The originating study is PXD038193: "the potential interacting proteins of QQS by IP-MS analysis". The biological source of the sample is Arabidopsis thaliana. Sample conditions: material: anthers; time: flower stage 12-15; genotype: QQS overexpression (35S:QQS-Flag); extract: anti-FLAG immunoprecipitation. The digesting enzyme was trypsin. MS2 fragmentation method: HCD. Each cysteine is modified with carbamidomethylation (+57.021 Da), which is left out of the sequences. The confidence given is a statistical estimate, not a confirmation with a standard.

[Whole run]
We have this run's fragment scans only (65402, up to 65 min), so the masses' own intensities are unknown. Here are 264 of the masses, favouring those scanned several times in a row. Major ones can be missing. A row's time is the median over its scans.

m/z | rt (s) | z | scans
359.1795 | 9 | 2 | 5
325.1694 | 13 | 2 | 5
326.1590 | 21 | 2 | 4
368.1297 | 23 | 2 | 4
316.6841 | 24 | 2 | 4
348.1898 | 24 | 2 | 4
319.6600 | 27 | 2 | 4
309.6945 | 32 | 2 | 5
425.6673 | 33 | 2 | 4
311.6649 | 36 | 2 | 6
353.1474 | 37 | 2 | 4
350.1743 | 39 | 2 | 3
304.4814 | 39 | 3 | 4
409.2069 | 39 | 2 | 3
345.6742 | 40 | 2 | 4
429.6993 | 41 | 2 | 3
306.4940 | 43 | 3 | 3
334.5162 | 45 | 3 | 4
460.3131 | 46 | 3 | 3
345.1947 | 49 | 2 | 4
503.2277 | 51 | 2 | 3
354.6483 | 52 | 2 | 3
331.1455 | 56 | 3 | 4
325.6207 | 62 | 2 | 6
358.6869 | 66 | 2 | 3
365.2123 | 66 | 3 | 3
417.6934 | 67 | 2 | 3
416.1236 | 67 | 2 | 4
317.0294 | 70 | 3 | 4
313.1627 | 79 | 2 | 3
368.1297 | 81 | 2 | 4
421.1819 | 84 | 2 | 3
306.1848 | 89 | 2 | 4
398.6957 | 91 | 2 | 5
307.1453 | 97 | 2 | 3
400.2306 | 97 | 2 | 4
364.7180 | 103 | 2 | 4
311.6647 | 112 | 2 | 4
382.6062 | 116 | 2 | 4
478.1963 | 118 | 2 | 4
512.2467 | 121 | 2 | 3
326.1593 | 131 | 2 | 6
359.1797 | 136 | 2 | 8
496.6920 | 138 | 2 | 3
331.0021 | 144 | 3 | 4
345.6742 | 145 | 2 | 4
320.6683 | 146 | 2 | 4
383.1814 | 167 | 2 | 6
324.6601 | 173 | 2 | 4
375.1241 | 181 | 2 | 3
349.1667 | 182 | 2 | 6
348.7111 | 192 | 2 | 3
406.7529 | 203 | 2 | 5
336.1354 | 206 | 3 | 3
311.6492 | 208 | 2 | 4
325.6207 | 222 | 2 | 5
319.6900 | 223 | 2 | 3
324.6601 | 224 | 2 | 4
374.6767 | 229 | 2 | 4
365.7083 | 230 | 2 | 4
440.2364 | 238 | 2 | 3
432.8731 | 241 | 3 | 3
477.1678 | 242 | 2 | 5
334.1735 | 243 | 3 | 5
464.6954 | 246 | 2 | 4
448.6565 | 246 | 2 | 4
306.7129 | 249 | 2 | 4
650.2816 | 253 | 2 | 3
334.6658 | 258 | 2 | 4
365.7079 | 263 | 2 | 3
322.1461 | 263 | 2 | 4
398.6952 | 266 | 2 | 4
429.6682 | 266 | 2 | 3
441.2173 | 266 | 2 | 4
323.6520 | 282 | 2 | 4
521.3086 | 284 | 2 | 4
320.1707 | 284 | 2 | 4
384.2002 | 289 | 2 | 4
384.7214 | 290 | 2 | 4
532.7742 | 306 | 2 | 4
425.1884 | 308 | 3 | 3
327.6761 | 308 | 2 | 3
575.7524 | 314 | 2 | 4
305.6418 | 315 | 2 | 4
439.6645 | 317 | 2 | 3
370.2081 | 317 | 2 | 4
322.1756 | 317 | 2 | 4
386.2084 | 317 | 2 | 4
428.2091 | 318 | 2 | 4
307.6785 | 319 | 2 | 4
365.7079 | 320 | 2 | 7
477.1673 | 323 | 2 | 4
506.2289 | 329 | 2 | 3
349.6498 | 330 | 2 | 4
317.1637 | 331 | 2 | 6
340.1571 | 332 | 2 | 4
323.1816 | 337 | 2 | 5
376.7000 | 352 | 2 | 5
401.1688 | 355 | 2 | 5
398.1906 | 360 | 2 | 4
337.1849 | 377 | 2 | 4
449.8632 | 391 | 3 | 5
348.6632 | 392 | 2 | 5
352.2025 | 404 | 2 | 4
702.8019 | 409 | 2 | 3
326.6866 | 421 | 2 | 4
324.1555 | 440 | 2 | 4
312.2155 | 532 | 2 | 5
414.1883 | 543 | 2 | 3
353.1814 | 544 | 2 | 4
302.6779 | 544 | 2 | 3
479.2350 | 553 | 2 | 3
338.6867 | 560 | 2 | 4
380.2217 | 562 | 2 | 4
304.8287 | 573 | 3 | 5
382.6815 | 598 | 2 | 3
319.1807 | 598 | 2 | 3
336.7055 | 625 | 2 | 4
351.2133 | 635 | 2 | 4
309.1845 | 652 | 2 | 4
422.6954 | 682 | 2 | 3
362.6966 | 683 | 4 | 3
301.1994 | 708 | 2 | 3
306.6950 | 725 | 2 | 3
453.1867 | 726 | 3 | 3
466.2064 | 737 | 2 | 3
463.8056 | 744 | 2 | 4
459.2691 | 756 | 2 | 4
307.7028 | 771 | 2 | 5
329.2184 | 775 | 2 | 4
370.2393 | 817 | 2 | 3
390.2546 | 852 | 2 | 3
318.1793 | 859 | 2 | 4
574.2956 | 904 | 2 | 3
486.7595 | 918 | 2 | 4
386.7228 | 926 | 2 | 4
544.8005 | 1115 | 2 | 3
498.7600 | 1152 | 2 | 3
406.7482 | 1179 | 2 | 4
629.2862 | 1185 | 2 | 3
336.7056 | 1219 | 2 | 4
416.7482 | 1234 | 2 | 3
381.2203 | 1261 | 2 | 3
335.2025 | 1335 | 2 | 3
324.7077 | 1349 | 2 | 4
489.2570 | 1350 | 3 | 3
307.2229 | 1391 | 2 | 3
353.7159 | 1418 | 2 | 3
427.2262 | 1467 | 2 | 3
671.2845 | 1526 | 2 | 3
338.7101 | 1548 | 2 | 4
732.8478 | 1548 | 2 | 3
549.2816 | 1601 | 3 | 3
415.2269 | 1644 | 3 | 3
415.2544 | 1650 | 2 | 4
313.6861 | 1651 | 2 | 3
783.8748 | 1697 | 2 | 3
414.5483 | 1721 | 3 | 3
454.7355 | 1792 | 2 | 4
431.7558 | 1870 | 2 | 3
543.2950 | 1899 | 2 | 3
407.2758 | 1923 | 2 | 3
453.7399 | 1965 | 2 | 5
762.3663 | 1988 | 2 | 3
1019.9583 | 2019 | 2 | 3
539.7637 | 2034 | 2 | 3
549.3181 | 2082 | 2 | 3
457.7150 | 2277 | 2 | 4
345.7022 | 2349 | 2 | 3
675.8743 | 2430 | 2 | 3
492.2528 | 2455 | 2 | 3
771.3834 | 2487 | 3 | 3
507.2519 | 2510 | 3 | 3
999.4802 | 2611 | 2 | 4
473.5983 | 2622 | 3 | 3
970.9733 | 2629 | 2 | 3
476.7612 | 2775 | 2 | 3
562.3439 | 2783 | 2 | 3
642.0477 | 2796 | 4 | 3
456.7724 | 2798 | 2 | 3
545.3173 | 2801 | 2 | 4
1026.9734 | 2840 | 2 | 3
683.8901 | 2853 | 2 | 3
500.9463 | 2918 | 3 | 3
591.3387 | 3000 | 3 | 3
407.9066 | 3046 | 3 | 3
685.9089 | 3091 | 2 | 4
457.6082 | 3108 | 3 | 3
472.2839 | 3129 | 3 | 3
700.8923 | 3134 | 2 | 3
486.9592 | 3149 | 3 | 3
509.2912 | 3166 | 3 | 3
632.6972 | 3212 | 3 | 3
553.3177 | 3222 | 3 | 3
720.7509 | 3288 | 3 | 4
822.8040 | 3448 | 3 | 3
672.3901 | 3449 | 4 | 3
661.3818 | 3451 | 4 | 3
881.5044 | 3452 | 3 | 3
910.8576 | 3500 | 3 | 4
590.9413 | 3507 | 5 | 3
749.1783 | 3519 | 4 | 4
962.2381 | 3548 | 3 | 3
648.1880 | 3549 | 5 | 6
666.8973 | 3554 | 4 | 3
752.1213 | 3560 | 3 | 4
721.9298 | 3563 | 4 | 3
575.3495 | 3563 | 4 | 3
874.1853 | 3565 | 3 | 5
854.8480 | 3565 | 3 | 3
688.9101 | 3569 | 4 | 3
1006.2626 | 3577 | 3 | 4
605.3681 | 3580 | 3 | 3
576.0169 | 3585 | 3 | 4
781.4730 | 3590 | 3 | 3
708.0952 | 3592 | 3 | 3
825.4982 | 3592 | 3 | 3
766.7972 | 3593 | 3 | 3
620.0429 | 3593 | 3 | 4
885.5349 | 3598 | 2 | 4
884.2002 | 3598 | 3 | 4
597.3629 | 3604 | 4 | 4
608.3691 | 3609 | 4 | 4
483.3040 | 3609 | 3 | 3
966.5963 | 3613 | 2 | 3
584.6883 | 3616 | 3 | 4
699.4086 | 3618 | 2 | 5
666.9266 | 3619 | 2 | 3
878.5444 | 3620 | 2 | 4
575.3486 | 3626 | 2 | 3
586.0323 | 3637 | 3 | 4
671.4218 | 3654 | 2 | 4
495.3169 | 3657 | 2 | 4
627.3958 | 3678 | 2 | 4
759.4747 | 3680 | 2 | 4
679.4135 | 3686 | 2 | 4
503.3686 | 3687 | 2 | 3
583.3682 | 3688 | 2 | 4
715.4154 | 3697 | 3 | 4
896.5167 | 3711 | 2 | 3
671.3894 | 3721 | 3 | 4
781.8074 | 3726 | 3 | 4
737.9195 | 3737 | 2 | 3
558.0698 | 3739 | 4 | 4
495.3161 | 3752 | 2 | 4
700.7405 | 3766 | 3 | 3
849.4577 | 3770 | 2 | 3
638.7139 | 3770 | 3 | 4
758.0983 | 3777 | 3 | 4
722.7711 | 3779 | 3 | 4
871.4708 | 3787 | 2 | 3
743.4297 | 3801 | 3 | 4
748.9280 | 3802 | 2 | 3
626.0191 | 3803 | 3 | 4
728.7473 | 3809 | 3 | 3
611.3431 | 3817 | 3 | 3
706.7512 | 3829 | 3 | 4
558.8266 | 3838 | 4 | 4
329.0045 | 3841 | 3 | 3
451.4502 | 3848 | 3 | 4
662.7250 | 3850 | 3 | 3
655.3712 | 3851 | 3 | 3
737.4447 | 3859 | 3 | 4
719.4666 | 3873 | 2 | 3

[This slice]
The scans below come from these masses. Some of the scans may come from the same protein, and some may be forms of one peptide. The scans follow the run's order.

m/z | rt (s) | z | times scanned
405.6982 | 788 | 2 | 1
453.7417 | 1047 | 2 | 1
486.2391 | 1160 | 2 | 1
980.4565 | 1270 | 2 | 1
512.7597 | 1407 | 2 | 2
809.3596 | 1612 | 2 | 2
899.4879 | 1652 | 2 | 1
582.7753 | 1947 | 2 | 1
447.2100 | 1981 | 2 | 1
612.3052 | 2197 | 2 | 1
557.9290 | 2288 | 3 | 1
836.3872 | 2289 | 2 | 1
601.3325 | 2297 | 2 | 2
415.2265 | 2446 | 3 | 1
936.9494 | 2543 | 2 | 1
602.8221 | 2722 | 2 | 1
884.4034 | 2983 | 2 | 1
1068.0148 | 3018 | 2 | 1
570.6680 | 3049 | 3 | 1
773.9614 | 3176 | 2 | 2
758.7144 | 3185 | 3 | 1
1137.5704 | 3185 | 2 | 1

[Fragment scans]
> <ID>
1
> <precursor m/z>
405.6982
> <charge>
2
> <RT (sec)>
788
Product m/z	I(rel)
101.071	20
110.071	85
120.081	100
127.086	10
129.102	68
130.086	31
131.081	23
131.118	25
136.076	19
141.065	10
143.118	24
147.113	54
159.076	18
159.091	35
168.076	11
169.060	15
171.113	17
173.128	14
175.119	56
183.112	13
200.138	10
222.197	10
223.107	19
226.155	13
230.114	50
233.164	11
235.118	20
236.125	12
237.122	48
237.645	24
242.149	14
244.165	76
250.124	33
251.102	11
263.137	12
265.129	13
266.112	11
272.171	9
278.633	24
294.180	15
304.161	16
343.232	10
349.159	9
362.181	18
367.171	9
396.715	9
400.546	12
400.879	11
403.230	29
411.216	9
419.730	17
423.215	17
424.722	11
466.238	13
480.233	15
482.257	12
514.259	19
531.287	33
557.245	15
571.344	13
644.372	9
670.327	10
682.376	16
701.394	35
Annotated peaks: 110.071 is immonium H; 131.081 is a2; 141.065 is b2-H2O; 159.076 is b2; 159.091 is immonium W; 230.114 is y2; 367.171 is y3; 466.238 is y4
Potential peptides: {"TGWVHPN": "50%"}

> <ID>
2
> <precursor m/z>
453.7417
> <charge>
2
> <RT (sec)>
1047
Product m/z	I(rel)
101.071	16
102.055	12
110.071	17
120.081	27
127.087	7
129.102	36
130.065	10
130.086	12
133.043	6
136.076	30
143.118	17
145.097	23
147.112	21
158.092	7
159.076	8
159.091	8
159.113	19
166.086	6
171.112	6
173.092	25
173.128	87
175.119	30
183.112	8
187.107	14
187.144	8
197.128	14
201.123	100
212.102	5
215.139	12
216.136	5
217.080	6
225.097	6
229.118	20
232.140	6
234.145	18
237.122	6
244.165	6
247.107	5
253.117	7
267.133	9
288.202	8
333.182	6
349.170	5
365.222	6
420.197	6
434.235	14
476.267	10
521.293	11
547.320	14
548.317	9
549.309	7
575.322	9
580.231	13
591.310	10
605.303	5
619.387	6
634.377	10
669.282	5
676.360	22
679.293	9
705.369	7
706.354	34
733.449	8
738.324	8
Annotated peaks: 102.055 is immonium E; 158.092 is y1-NH3; 173.128 is a2; 175.119 is y1; 183.112 is b2-H2O; 201.123 is b2; 232.140 is y2; 476.267 is y4; 605.303 is y5; 706.354 is y6
Potential peptides: {"TVTEMIGR": "99%"}

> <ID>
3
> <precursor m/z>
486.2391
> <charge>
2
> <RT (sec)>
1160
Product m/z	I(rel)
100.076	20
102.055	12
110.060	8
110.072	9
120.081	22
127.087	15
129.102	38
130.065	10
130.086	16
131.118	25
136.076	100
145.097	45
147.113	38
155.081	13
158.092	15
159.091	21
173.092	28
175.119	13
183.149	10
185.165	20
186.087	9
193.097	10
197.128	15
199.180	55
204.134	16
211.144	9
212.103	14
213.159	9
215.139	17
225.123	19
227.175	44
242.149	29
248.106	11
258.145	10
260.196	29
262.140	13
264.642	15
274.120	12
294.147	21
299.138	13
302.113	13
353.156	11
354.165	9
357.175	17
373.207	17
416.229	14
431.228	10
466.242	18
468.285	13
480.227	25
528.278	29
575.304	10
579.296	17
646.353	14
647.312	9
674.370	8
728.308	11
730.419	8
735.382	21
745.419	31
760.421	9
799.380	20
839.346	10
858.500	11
Annotated peaks: 129.102 is y1-H2O; 130.086 is y1-NH3; 136.076 is immonium Y; 145.097 is a2; 147.113 is y1; 155.081 is b2-H2O; 159.091 is immonium W; 173.092 is b2; 212.103 is b3-H2O; 294.147 is y2; 416.229 is y3-CH4SO; 480.227 is y3; 579.296 is y4; 735.382 is y6-CH4SO; 799.380 is y6
Potential peptides: {"ATGYVWM(ox)K": "99%"}

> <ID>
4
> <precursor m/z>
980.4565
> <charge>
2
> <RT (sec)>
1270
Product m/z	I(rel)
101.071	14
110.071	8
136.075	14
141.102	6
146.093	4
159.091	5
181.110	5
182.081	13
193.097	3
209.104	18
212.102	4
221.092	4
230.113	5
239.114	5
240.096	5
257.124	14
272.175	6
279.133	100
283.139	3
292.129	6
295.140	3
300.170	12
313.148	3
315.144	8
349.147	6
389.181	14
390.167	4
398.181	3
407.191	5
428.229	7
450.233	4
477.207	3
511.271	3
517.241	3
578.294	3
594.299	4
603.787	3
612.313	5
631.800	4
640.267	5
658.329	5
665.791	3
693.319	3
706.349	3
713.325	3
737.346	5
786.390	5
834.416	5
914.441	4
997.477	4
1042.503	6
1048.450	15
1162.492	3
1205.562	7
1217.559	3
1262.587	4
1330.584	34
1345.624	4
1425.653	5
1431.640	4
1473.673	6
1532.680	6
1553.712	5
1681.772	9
Annotated peaks: 101.071 is immonium Q; 159.091 is immonium W; 272.175 is a2; 283.139 is internal PAN; 300.170 is b2; 428.229 is b3; 450.233 is y4; 511.271 is b4-H2O; 517.241 is internal WQTT; 612.313 is b5-H2O; 665.791 is y12^2; 693.319 is y6; 1048.450 is y9; 1162.492 is y10; 1330.584 is y12; 1431.640 is y13; 1532.680 is y14
Potential peptides: {"IWQTTPANPEENETSSR": "99%"}

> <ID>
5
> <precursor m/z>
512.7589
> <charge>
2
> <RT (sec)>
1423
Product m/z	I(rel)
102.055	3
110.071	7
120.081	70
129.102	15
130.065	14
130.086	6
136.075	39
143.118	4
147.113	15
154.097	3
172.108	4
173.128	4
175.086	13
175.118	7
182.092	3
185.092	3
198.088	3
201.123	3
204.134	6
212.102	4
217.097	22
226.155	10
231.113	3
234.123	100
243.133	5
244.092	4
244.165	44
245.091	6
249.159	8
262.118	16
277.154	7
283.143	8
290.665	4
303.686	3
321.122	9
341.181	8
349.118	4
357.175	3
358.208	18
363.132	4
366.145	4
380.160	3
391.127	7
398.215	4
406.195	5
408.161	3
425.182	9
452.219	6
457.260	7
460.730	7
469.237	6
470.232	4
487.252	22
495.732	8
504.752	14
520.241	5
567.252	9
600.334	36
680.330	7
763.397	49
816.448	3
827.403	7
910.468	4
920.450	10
Annotated peaks: 102.055 is immonium E; 120.081 is immonium F; 129.102 is y1-H2O; 130.086 is y1-NH3; 136.075 is immonium Y; 147.113 is y1; 212.102 is internal NP; 226.155 is y2-H2O; 234.123 is a2; 243.133 is internal LE; 244.092 is internal EN; 244.165 is y2; 245.091 is b2-NH3; 249.159 is internal YL-CO; 262.118 is b2; 277.154 is internal YL; 341.181 is y3-NH3; 357.175 is internal LEN; 358.208 is y3; 406.195 is internal YLE; 425.182 is b3; 469.237 is y4-H2O; 487.252 is y4; 520.241 is internal YLEN; 600.334 is y5; 763.397 is y6; 910.468 is y7
Potential peptides: {"NFYLENPK": "99%"}

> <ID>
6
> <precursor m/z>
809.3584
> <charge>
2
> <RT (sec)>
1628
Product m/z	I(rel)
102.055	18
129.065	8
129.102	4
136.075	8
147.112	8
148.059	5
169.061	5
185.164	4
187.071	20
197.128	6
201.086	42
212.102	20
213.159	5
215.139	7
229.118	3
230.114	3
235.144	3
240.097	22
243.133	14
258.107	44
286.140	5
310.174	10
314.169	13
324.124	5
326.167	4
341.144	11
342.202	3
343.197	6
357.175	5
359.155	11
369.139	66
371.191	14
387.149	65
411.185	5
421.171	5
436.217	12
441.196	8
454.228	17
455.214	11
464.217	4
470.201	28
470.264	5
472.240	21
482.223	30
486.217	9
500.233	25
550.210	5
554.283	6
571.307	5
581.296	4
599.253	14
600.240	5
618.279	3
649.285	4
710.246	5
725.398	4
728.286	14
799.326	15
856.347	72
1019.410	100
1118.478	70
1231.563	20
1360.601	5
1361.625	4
Annotated peaks: 102.055 is a1; 129.065 is internal GA; 129.102 is y1-H2O; 136.075 is immonium Y; 147.112 is y1; 169.061 is b2-H2O; 185.164 is internal IV-CO; 187.071 is b2; 201.086 is internal AE; 213.159 is internal IV; 215.139 is internal EI-CO; 230.114 is a3; 240.097 is b3-H2O; 243.133 is internal EI; 258.107 is b3; 310.174 is y2; 314.169 is internal AEI; 342.202 is internal EIV; 359.155 is a4; 369.139 is b4-H2O; 371.191 is internal GAEI; 387.149 is b4; 421.171 is internal YGAE; 470.201 is y3; 472.240 is a5; 482.223 is b5-H2O; 500.233 is b5; 581.296 is b6-H2O; 599.253 is y4; 728.286 is y5; 799.326 is y6; 856.347 is y7; 1019.410 is y8; 1118.478 is y9; 1231.563 is y10; 1360.601 is y11
Potential peptides: {"EGAEIVYGAEECYK": "99%"}

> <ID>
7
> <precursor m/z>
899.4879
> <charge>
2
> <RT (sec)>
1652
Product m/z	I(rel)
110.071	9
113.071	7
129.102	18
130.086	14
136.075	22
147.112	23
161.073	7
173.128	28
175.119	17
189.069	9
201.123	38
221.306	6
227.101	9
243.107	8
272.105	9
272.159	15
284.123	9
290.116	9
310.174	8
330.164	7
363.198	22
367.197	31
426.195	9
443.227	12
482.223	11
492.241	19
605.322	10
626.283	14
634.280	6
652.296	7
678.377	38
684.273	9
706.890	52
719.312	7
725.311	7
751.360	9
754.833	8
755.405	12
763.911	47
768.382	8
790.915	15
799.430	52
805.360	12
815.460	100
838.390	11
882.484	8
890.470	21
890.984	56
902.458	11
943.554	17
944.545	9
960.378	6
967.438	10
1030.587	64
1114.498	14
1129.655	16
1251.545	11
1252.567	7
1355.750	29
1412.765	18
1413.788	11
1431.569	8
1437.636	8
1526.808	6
Annotated peaks: 173.128 is a2; 175.119 is y1; 201.123 is b2; 227.101 is internal PE; 243.107 is internal ANG; 272.159 is b3; 284.123 is internal GPE; 363.198 is y3; 426.195 is b5-NH3; 443.227 is b5; 492.241 is y4; 605.322 is y5; 652.296 is b7-NH3; 678.377 is y12^2; 706.890 is y13^2; 751.360 is b8-NH3; 763.911 is y14^2; 768.382 is b8; 790.915 is y15-NH3^2; 799.430 is y15^2; 815.460 is y7; 838.390 is b9-NH3; 943.554 is y8; 1030.587 is y9; 1129.655 is y10; 1355.750 is y12; 1412.765 is y13; 1526.808 is y14
Potential peptides: {"SLANGPEVSKPLLETSR": "99%"}

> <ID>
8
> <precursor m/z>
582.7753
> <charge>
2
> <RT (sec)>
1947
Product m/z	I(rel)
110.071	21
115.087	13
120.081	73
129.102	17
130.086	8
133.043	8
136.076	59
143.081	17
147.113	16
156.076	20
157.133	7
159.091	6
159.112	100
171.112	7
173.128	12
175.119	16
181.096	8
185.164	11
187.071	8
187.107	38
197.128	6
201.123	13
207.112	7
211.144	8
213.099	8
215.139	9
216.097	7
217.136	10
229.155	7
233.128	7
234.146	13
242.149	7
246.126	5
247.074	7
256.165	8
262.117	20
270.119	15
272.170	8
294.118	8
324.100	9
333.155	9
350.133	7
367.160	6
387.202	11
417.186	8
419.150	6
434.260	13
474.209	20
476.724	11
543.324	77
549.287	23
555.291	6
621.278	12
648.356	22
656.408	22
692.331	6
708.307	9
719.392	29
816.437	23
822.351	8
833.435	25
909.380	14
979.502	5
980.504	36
Annotated peaks: 110.071 is immonium H; 115.087 is a2; 120.081 is immonium F; 143.081 is b2; 156.076 is y1; 213.099 is y2; 256.165 is b3; 262.117 is internal GFG; 270.119 is y3; 417.186 is y4; 474.209 is y5; 621.278 is y6; 708.307 is y7; 822.351 is y8; 909.380 is y9
Potential peptides: {"AALSNSFGFGGH": "99%"}

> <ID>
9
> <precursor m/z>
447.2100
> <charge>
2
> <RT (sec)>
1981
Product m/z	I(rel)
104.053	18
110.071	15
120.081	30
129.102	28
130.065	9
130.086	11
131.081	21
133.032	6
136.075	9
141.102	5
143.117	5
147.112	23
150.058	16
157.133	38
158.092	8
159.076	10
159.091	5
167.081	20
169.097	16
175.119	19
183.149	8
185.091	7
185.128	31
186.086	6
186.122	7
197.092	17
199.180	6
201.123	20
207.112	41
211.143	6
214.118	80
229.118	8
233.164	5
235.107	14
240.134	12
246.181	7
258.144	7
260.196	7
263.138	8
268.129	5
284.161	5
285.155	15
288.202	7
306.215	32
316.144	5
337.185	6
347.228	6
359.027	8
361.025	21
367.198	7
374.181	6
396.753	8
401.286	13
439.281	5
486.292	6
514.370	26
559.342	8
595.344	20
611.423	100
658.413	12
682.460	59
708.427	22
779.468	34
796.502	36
Annotated peaks: no ion series assigned
Potential peptides: no reliable match

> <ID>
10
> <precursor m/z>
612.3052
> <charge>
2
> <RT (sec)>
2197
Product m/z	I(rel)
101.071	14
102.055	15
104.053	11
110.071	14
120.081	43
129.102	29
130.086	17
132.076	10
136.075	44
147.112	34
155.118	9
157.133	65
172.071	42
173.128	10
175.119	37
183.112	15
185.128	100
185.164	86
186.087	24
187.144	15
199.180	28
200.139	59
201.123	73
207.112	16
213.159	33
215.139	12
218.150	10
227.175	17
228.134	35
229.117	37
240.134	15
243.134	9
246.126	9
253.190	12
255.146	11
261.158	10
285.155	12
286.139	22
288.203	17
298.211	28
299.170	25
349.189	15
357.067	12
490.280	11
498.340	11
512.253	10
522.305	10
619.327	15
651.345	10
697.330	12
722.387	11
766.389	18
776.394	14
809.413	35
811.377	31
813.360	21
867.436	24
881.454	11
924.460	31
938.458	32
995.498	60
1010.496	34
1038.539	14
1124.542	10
Annotated peaks: 102.055 is immonium E; 104.053 is immonium M; 120.081 is immonium F; 175.119 is y1; 201.123 is a2; 229.117 is b2; 286.139 is b3; 490.280 is y4; 619.327 is y5; 766.389 is y6; 867.436 is y7; 995.498 is y9; 1124.542 is y10
Potential peptides: {"VEGATFEMLAR": "99%"}
Likely co-fragmented peptide: IAILNANYMAK, charge 2, m/z 611.34; its peaks: 147.112 is y1; 185.128 is b2; 218.150 is y2; 298.211 is b3; 349.189 is y3; 512.253 is y4; 697.330 is y6; 811.377 is y7; 924.460 is y8

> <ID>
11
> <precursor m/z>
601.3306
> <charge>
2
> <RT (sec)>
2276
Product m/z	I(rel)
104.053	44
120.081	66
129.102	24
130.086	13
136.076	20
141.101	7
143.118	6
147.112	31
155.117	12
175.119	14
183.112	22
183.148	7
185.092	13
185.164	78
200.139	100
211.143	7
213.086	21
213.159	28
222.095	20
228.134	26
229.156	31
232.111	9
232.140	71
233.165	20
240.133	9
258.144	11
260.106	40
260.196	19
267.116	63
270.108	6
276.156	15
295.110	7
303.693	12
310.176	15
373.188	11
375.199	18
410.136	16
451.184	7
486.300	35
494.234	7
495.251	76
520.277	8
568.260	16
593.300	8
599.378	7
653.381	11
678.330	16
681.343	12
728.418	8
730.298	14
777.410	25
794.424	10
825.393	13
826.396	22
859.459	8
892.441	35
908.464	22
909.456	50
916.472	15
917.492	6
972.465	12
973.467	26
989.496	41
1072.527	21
Annotated peaks: 104.053 is immonium M; 129.102 is y1-H2O; 130.086 is y1-NH3; 147.112 is y1; 185.164 is a2; 213.159 is b2; 240.133 is internal GSL-H2O; 258.144 is internal GSL; 260.196 is y2; 270.108 is internal PDG; 495.251 is y9^2; 520.277 is y4; 777.410 is y7; 892.441 is y8; 972.465 is y9-NH3; 989.496 is y9
Potential peptides: {"VLPDGSLMEIK": "99%"}
Likely co-fragmented peptide: MYDLIEEYK, charge 2, m/z 602.28; its peaks: 295.110 is b2; 310.176 is y2; 410.136 is b3; 568.260 is y4; 681.343 is y5; 794.424 is y6; 909.456 is y7

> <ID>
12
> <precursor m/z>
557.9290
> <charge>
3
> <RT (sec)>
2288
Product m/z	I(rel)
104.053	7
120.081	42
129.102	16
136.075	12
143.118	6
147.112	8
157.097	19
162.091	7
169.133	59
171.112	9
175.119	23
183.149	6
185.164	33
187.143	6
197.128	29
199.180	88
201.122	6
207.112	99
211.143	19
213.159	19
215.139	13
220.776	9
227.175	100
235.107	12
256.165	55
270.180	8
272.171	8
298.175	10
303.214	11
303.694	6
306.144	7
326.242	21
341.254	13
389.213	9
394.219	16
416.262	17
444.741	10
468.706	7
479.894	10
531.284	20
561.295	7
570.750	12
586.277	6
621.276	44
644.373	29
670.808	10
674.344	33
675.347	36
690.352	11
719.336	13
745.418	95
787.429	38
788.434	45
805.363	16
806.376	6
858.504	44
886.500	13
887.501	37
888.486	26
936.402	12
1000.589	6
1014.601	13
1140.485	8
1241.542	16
Annotated peaks: 104.053 is immonium M; 120.081 is immonium F; 175.119 is y1; 207.112 is a2; 235.107 is b2; 298.175 is internal PVT; 303.214 is y2; 306.144 is internal TGF; 468.706 is y7^2; 479.894 is y12^3; 561.295 is y4; 570.750 is y9^2; 621.276 is y10^2; 670.808 is y11^2; 719.336 is y12^2; 805.363 is y6; 936.402 is y7; 1140.485 is y9; 1241.542 is y10
Potential peptides: {"SFPVTGFMDEEEKR": "99%"}
Likely co-fragmented peptide: VGVITIDQLR, charge 2, m/z 557.34; its peaks: 157.097 is b2; 256.165 is b3; 416.262 is y3; 531.284 is y4; 644.373 is y5; 745.418 is y6; 858.504 is y7

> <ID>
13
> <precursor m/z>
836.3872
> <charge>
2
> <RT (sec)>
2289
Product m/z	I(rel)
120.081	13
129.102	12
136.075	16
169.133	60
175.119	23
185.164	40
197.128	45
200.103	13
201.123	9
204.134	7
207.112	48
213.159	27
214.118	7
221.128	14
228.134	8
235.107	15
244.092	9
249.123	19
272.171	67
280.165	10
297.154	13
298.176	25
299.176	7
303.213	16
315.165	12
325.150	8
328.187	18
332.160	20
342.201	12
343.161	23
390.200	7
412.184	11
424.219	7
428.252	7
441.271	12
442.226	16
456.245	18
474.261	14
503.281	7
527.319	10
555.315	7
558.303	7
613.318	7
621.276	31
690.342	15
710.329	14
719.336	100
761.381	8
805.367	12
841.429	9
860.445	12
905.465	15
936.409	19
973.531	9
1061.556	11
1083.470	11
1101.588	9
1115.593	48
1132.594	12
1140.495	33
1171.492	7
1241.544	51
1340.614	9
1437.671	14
Same neutral mass as scan 12, at another charge and at about the same time. Recurring here: that scan's y1, y2, y6, y7, y9, y10, y10^2 and y12^2.
Annotated peaks: 120.081 is immonium F; 175.119 is y1; 207.112 is a2; 235.107 is b2; 280.165 is internal PVT-H2O; 298.176 is internal PVT; 303.213 is y2; 332.160 is b3; 621.276 is y10^2; 690.342 is y5; 710.329 is y12-H2O^2; 719.336 is y12^2; 805.367 is y6; 936.409 is y7; 1083.470 is y8; 1140.495 is y9; 1241.544 is y10; 1340.614 is y11; 1437.671 is y12
Potential peptides: {"SFPVTGFMDEEEKR": "99%"}

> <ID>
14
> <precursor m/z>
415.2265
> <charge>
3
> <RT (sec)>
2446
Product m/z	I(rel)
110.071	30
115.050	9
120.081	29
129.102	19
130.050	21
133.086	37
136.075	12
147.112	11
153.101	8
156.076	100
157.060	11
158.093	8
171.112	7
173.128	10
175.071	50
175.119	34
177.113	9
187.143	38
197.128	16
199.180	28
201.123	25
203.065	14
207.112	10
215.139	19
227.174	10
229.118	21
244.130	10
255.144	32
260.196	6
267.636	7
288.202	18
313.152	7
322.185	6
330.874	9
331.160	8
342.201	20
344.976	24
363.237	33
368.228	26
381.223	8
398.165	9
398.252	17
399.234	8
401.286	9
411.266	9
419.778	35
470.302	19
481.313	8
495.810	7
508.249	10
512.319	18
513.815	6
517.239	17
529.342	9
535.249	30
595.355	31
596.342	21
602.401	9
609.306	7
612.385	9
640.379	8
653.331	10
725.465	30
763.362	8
Annotated peaks: 110.071 is immonium H; 120.081 is immonium F; 156.076 is y1; 244.130 is b2; 255.144 is y2; 342.201 is internal IDI; 368.228 is y3; 481.313 is y4; 517.239 is b5-H2O; 535.249 is b5; 596.342 is y5; 763.362 is b7
Potential peptides: {"KDFGSIDILVH": "99%"}

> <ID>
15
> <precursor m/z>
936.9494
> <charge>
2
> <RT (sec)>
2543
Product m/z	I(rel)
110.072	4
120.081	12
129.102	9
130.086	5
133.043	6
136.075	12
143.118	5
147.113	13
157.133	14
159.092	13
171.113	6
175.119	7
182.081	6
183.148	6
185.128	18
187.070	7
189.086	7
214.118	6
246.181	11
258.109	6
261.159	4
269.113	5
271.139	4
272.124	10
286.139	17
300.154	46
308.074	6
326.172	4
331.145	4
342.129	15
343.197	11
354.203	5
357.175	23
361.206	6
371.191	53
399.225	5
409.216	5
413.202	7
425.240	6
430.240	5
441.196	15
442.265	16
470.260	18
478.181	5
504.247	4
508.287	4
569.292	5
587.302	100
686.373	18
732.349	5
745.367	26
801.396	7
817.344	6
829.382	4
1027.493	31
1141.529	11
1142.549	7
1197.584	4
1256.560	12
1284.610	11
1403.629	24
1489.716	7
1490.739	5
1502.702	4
Annotated peaks: 120.081 is immonium F; 129.102 is y1-H2O; 130.086 is y1-NH3; 143.118 is internal AV-CO; 147.113 is y1; 157.133 is a2; 171.113 is internal AV; 185.128 is b2; 187.070 is internal DA; 246.181 is y2; 286.139 is internal DAV; 300.154 is b3; 326.172 is internal VPE; 342.129 is internal PED; 343.197 is y3-H2O; 361.206 is y3; 371.191 is b4; 399.225 is internal LDAV; 441.196 is internal PEDV; 442.265 is a5; 470.260 is b5; 569.292 is y5-H2O; 587.302 is y5; 686.373 is y6; 732.349 is b7; 801.396 is y7; 1027.493 is y9; 1141.529 is y10; 1256.560 is y11; 1403.629 is y12; 1502.702 is y13
Potential peptides: {"ALDAVFDNPEDVPEDVK": "99%"}

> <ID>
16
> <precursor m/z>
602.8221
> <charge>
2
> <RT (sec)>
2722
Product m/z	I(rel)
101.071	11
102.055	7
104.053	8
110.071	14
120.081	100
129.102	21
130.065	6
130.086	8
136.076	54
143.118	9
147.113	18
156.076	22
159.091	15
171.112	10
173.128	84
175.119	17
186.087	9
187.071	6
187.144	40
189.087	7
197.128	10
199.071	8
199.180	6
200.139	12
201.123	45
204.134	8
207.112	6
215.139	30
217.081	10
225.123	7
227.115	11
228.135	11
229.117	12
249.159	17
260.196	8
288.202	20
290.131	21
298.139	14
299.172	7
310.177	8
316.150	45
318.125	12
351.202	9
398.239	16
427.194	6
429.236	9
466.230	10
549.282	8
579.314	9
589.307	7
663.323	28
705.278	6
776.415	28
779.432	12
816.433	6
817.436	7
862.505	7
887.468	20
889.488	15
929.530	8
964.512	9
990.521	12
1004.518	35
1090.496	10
Annotated peaks: 173.128 is a2; 175.119 is y1; 201.123 is b2; 298.139 is b3-H2O; 316.150 is b3; 318.125 is y2-NH3; 429.236 is b4; 549.282 is y4; 663.323 is y5; 776.415 is y6; 889.488 is y7; 1004.518 is y8
Potential peptides: {"SIDILNTLCR": "99%"}

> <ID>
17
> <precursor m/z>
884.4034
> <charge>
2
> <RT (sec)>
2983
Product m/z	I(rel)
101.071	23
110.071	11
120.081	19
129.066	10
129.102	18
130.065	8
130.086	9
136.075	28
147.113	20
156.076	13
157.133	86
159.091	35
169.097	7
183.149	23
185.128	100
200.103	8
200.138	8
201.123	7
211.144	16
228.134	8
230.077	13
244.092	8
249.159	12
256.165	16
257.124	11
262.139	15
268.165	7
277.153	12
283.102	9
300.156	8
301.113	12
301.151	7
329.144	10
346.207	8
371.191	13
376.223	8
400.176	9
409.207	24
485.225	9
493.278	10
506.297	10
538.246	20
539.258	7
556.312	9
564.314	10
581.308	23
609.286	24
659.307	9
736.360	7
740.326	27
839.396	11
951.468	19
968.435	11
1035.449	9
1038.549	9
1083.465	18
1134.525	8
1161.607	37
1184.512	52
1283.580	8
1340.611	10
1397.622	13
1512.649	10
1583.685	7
Annotated peaks: 120.081 is immonium F; 129.102 is y1-H2O; 130.086 is y1-NH3; 147.113 is y1; 157.133 is a2; 185.128 is b2; 201.123 is internal VT; 230.077 is internal DGG; 244.092 is internal ADG; 256.165 is b3; 262.139 is y2; 300.156 is internal LAD; 301.113 is internal ADGG; 329.144 is internal DGGV; 371.191 is b4; 409.207 is y3; 538.246 is y4; 609.286 is y5; 740.326 is y6; 839.396 is y7; 968.435 is y8; 1083.465 is y9; 1184.512 is y10; 1283.580 is y11; 1340.611 is y12; 1397.622 is y13; 1512.649 is y14; 1583.685 is y15
Potential peptides: {"ALADGGVTDEVMAEFDK": "90%"}
Likely co-fragmented peptide: ESSFYGGHGIVGAQVPLGCGIAFAQK, charge 3, m/z 884.11; its peaks: 346.207 is y3; 493.278 is y4; 564.314 is y5; 951.468 is y9; 1035.449 is b10; 1134.525 is b11; 1161.607 is y11

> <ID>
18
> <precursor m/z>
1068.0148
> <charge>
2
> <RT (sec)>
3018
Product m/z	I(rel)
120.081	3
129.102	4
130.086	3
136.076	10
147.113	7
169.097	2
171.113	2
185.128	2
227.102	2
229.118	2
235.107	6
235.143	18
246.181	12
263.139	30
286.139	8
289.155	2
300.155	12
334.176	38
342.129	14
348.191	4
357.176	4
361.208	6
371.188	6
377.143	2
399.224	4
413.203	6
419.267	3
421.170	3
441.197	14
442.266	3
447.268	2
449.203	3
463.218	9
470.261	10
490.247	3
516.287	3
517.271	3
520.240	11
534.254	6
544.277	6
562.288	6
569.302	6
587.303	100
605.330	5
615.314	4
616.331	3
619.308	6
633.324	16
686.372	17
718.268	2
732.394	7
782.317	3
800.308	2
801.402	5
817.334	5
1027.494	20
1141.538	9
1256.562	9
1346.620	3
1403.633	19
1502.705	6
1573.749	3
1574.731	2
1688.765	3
Relative to scan 15, the neutral mass is about 262.13 Da heavier. The peaks in common include scan 15's y5, y6, y7, y9, y10, y11, y12 and y13. Shifted by that mass: that scan's b3 to 562.288 (b5 here), b4 to 633.324 (b6 here), b5 to 732.394 (b7 here).
Annotated peaks: 120.081 is immonium F; 129.102 is y1-H2O; 130.086 is y1-NH3; 136.076 is immonium Y; 147.113 is y1; 171.113 is internal AV; 185.128 is internal AL; 227.102 is internal PE; 229.118 is internal LD; 235.107 is internal YA; 235.143 is a2; 246.181 is y2; 263.139 is b2; 286.139 is internal DAV; 300.155 is internal ALD; 334.176 is b3; 342.129 is internal PED; 348.191 is internal YAL; 361.208 is y3; 377.143 is internal FDN; 399.224 is internal LDAV; 441.197 is internal PEDV; 463.218 is internal YALD; 490.247 is y4; 544.277 is b5-H2O; 562.288 is b5; 587.303 is y5; 605.330 is a6; 615.314 is b6-H2O; 633.324 is b6; 686.372 is y6; 732.394 is b7; 801.402 is y7; 1027.494 is y9; 1141.538 is y10; 1256.562 is y11; 1403.633 is y12; 1502.705 is y13; 1573.749 is y14; 1688.765 is y15
Potential peptides: {"VYALDAVFDNPEDVPEDVK": "99%"}

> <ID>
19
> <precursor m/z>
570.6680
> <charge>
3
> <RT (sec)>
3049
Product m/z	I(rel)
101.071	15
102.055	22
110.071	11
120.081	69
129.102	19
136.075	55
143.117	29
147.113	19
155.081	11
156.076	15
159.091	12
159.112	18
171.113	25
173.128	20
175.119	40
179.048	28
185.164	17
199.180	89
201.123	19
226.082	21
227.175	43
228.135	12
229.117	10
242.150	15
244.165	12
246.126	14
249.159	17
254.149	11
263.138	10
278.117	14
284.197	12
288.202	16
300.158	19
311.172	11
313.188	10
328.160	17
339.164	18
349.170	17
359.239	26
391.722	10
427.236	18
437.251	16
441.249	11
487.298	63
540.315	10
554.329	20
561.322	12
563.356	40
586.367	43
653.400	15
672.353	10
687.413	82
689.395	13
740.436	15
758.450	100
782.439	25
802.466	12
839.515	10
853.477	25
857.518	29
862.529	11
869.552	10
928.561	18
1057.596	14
Annotated peaks: 101.071 is immonium Q; 102.055 is immonium E; 143.117 is internal LG-CO; 171.113 is internal LG; 173.128 is internal TV-CO; 175.119 is y1; 199.180 is a2; 201.123 is internal TV; 227.175 is b2; 228.135 is internal VQ; 229.117 is internal VE; 242.150 is internal LGA; 284.197 is b3; 288.202 is y2; 313.188 is internal QAI; 359.239 is y3; 487.298 is y4; 554.329 is b7; 586.367 is y5; 653.400 is b8; 687.413 is y6; 740.436 is y7-H2O; 758.450 is y7; 782.439 is b9; 839.515 is y8-H2O; 853.477 is b10; 857.518 is y8; 928.561 is y9; 1057.596 is y10
Potential peptides: {"LLGAAGAVEAVATVQAIR": "99%"}

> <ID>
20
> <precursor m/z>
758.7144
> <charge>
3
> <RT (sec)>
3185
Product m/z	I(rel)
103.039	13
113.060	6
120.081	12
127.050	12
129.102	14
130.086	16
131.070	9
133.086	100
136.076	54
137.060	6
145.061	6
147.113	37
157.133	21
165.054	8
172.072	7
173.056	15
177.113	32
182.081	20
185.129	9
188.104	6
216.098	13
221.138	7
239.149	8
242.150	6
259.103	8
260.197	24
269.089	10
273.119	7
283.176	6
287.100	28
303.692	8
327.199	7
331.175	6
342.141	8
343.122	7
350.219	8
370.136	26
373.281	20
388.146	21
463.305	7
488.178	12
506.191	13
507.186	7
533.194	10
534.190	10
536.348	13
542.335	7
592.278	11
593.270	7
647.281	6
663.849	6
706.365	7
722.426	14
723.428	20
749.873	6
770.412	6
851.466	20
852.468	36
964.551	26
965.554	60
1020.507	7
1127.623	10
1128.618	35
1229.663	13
Annotated peaks: 120.081 is immonium F; 129.102 is y1-H2O; 130.086 is y1-NH3; 136.076 is immonium Y; 147.113 is y1; 157.133 is a2; 185.129 is b2; 242.150 is b3; 542.335 is y5; 770.412 is y7; 1020.507 is y9
Potential peptides: {"AIGFIDTMIEYSYNNGPIQK": "90%"}

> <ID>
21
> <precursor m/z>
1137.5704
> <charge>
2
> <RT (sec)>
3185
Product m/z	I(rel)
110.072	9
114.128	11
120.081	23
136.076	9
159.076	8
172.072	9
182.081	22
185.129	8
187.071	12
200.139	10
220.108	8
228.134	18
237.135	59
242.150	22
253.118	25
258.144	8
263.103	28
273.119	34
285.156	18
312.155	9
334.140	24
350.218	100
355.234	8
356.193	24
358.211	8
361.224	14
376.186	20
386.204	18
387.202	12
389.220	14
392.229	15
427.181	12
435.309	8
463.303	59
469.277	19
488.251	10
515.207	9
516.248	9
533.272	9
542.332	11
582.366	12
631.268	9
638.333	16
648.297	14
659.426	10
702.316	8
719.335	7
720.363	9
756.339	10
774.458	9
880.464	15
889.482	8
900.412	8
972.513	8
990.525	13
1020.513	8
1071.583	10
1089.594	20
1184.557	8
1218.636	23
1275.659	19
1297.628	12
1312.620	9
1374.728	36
Same neutral mass as scan 20, in a different charge state and at about the same time. Shared peaks include that scan's b2, b3, y5 and y9.
Annotated peaks: 120.081 is immonium F; 136.076 is immonium Y; 185.129 is b2; 242.150 is b3; 258.144 is y2-NH3; 361.224 is a4; 389.220 is b4; 542.332 is y5; 648.297 is y11-NH3^2; 1020.513 is y9; 1312.620 is y11
Potential peptides: {"AIGFIDTMIEYSYNNGPIQK": "90%"}

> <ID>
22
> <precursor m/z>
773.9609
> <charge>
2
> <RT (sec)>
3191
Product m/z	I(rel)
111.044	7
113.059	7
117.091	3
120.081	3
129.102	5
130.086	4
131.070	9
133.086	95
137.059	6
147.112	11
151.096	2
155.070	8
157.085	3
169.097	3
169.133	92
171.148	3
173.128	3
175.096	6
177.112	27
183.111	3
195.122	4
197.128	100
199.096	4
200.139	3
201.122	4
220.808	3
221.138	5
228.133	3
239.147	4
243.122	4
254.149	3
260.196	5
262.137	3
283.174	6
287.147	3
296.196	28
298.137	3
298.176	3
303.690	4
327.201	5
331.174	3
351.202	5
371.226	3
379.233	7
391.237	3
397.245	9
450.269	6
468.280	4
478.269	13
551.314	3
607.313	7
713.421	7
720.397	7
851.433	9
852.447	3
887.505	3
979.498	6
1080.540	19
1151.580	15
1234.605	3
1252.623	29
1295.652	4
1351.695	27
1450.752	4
Annotated peaks: no ion series assigned
Potential peptides: not identified

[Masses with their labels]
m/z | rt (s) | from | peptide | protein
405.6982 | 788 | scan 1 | TGWVHPN (uncertain) | KAS2, if the peptide is right
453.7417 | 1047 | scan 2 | TVTEMIGR | GLT1
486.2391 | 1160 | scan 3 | ATGYVWM(ox)K | T19F6.7
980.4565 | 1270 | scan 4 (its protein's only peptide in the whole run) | IWQTTPANPEENETSSR | Serine-threonine kinase receptor-associated protein (Q9SSS7) (rests on one peptide)
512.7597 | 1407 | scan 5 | NFYLENPK | T19F6.7
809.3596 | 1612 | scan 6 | EGAEIVYGAEECYK | T19F6.7
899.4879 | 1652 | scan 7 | SLANGPEVSKPLLETSR | MOD1
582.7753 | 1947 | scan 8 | AALSNSFGFGGH | KAS2
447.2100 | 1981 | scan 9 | not assigned | -
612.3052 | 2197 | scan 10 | VEGATFEMLAR | GLT1
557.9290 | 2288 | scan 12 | SFPVTGFMDEEEKR | T19F6.7
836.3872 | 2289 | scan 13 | SFPVTGFMDEEEKR | T19F6.7
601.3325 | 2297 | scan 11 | VLPDGSLMEIK | MOD1
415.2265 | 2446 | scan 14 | KDFGSIDILVH | MOD1
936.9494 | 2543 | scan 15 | ALDAVFDNPEDVPEDVK | MOD1
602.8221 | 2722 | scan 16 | SIDILNTLCR | TPS6
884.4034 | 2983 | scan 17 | ALADGGVTDEVMAEFDK | KAS2
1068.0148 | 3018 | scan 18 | VYALDAVFDNPEDVPEDVK | MOD1
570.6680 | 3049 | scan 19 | LLGAAGAVEAVATVQAIR | KAS2
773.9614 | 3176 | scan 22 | not assigned | -
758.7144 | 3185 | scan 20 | AIGFIDTMIEYSYNNGPIQK | MOD1
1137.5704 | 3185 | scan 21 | AIGFIDTMIEYSYNNGPIQK | MOD1

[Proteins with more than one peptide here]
- Scans 2 and 10: 2 peptides of Glutamate synthase 1 [NADH], chloroplastic (GLT1, Q9LV03). These scans cover residues 897-907 and 1319-1326 of its 2208 residues.
- Scans 3, 5, 6, 12 and 13: 4 peptides of T19F6.7 protein (T19F6.7, O22978). These scans cover residues 14-27, 56-63 and 135-156 of its 157 residues.
- Scans 7, 11, 14, 15, 18, 20 and 21: 6 peptides of Enoyl-[acyl-carrier-protein] reductase [NADH], chloroplastic (MOD1, Q9SLA8). These scans cover residues 149-159, 161-179, 201-228 and 319-338 of its 390 residues.
- Scans 8, 17 and 19: 3 peptides of 3-oxoacyl-[acyl-carrier-protein] synthase II, chloroplastic (KAS2, Q9C9P4). These scans cover residues 211-227, 469-486 and 520-531 of its 541 residues. Scan 1 may belong here too.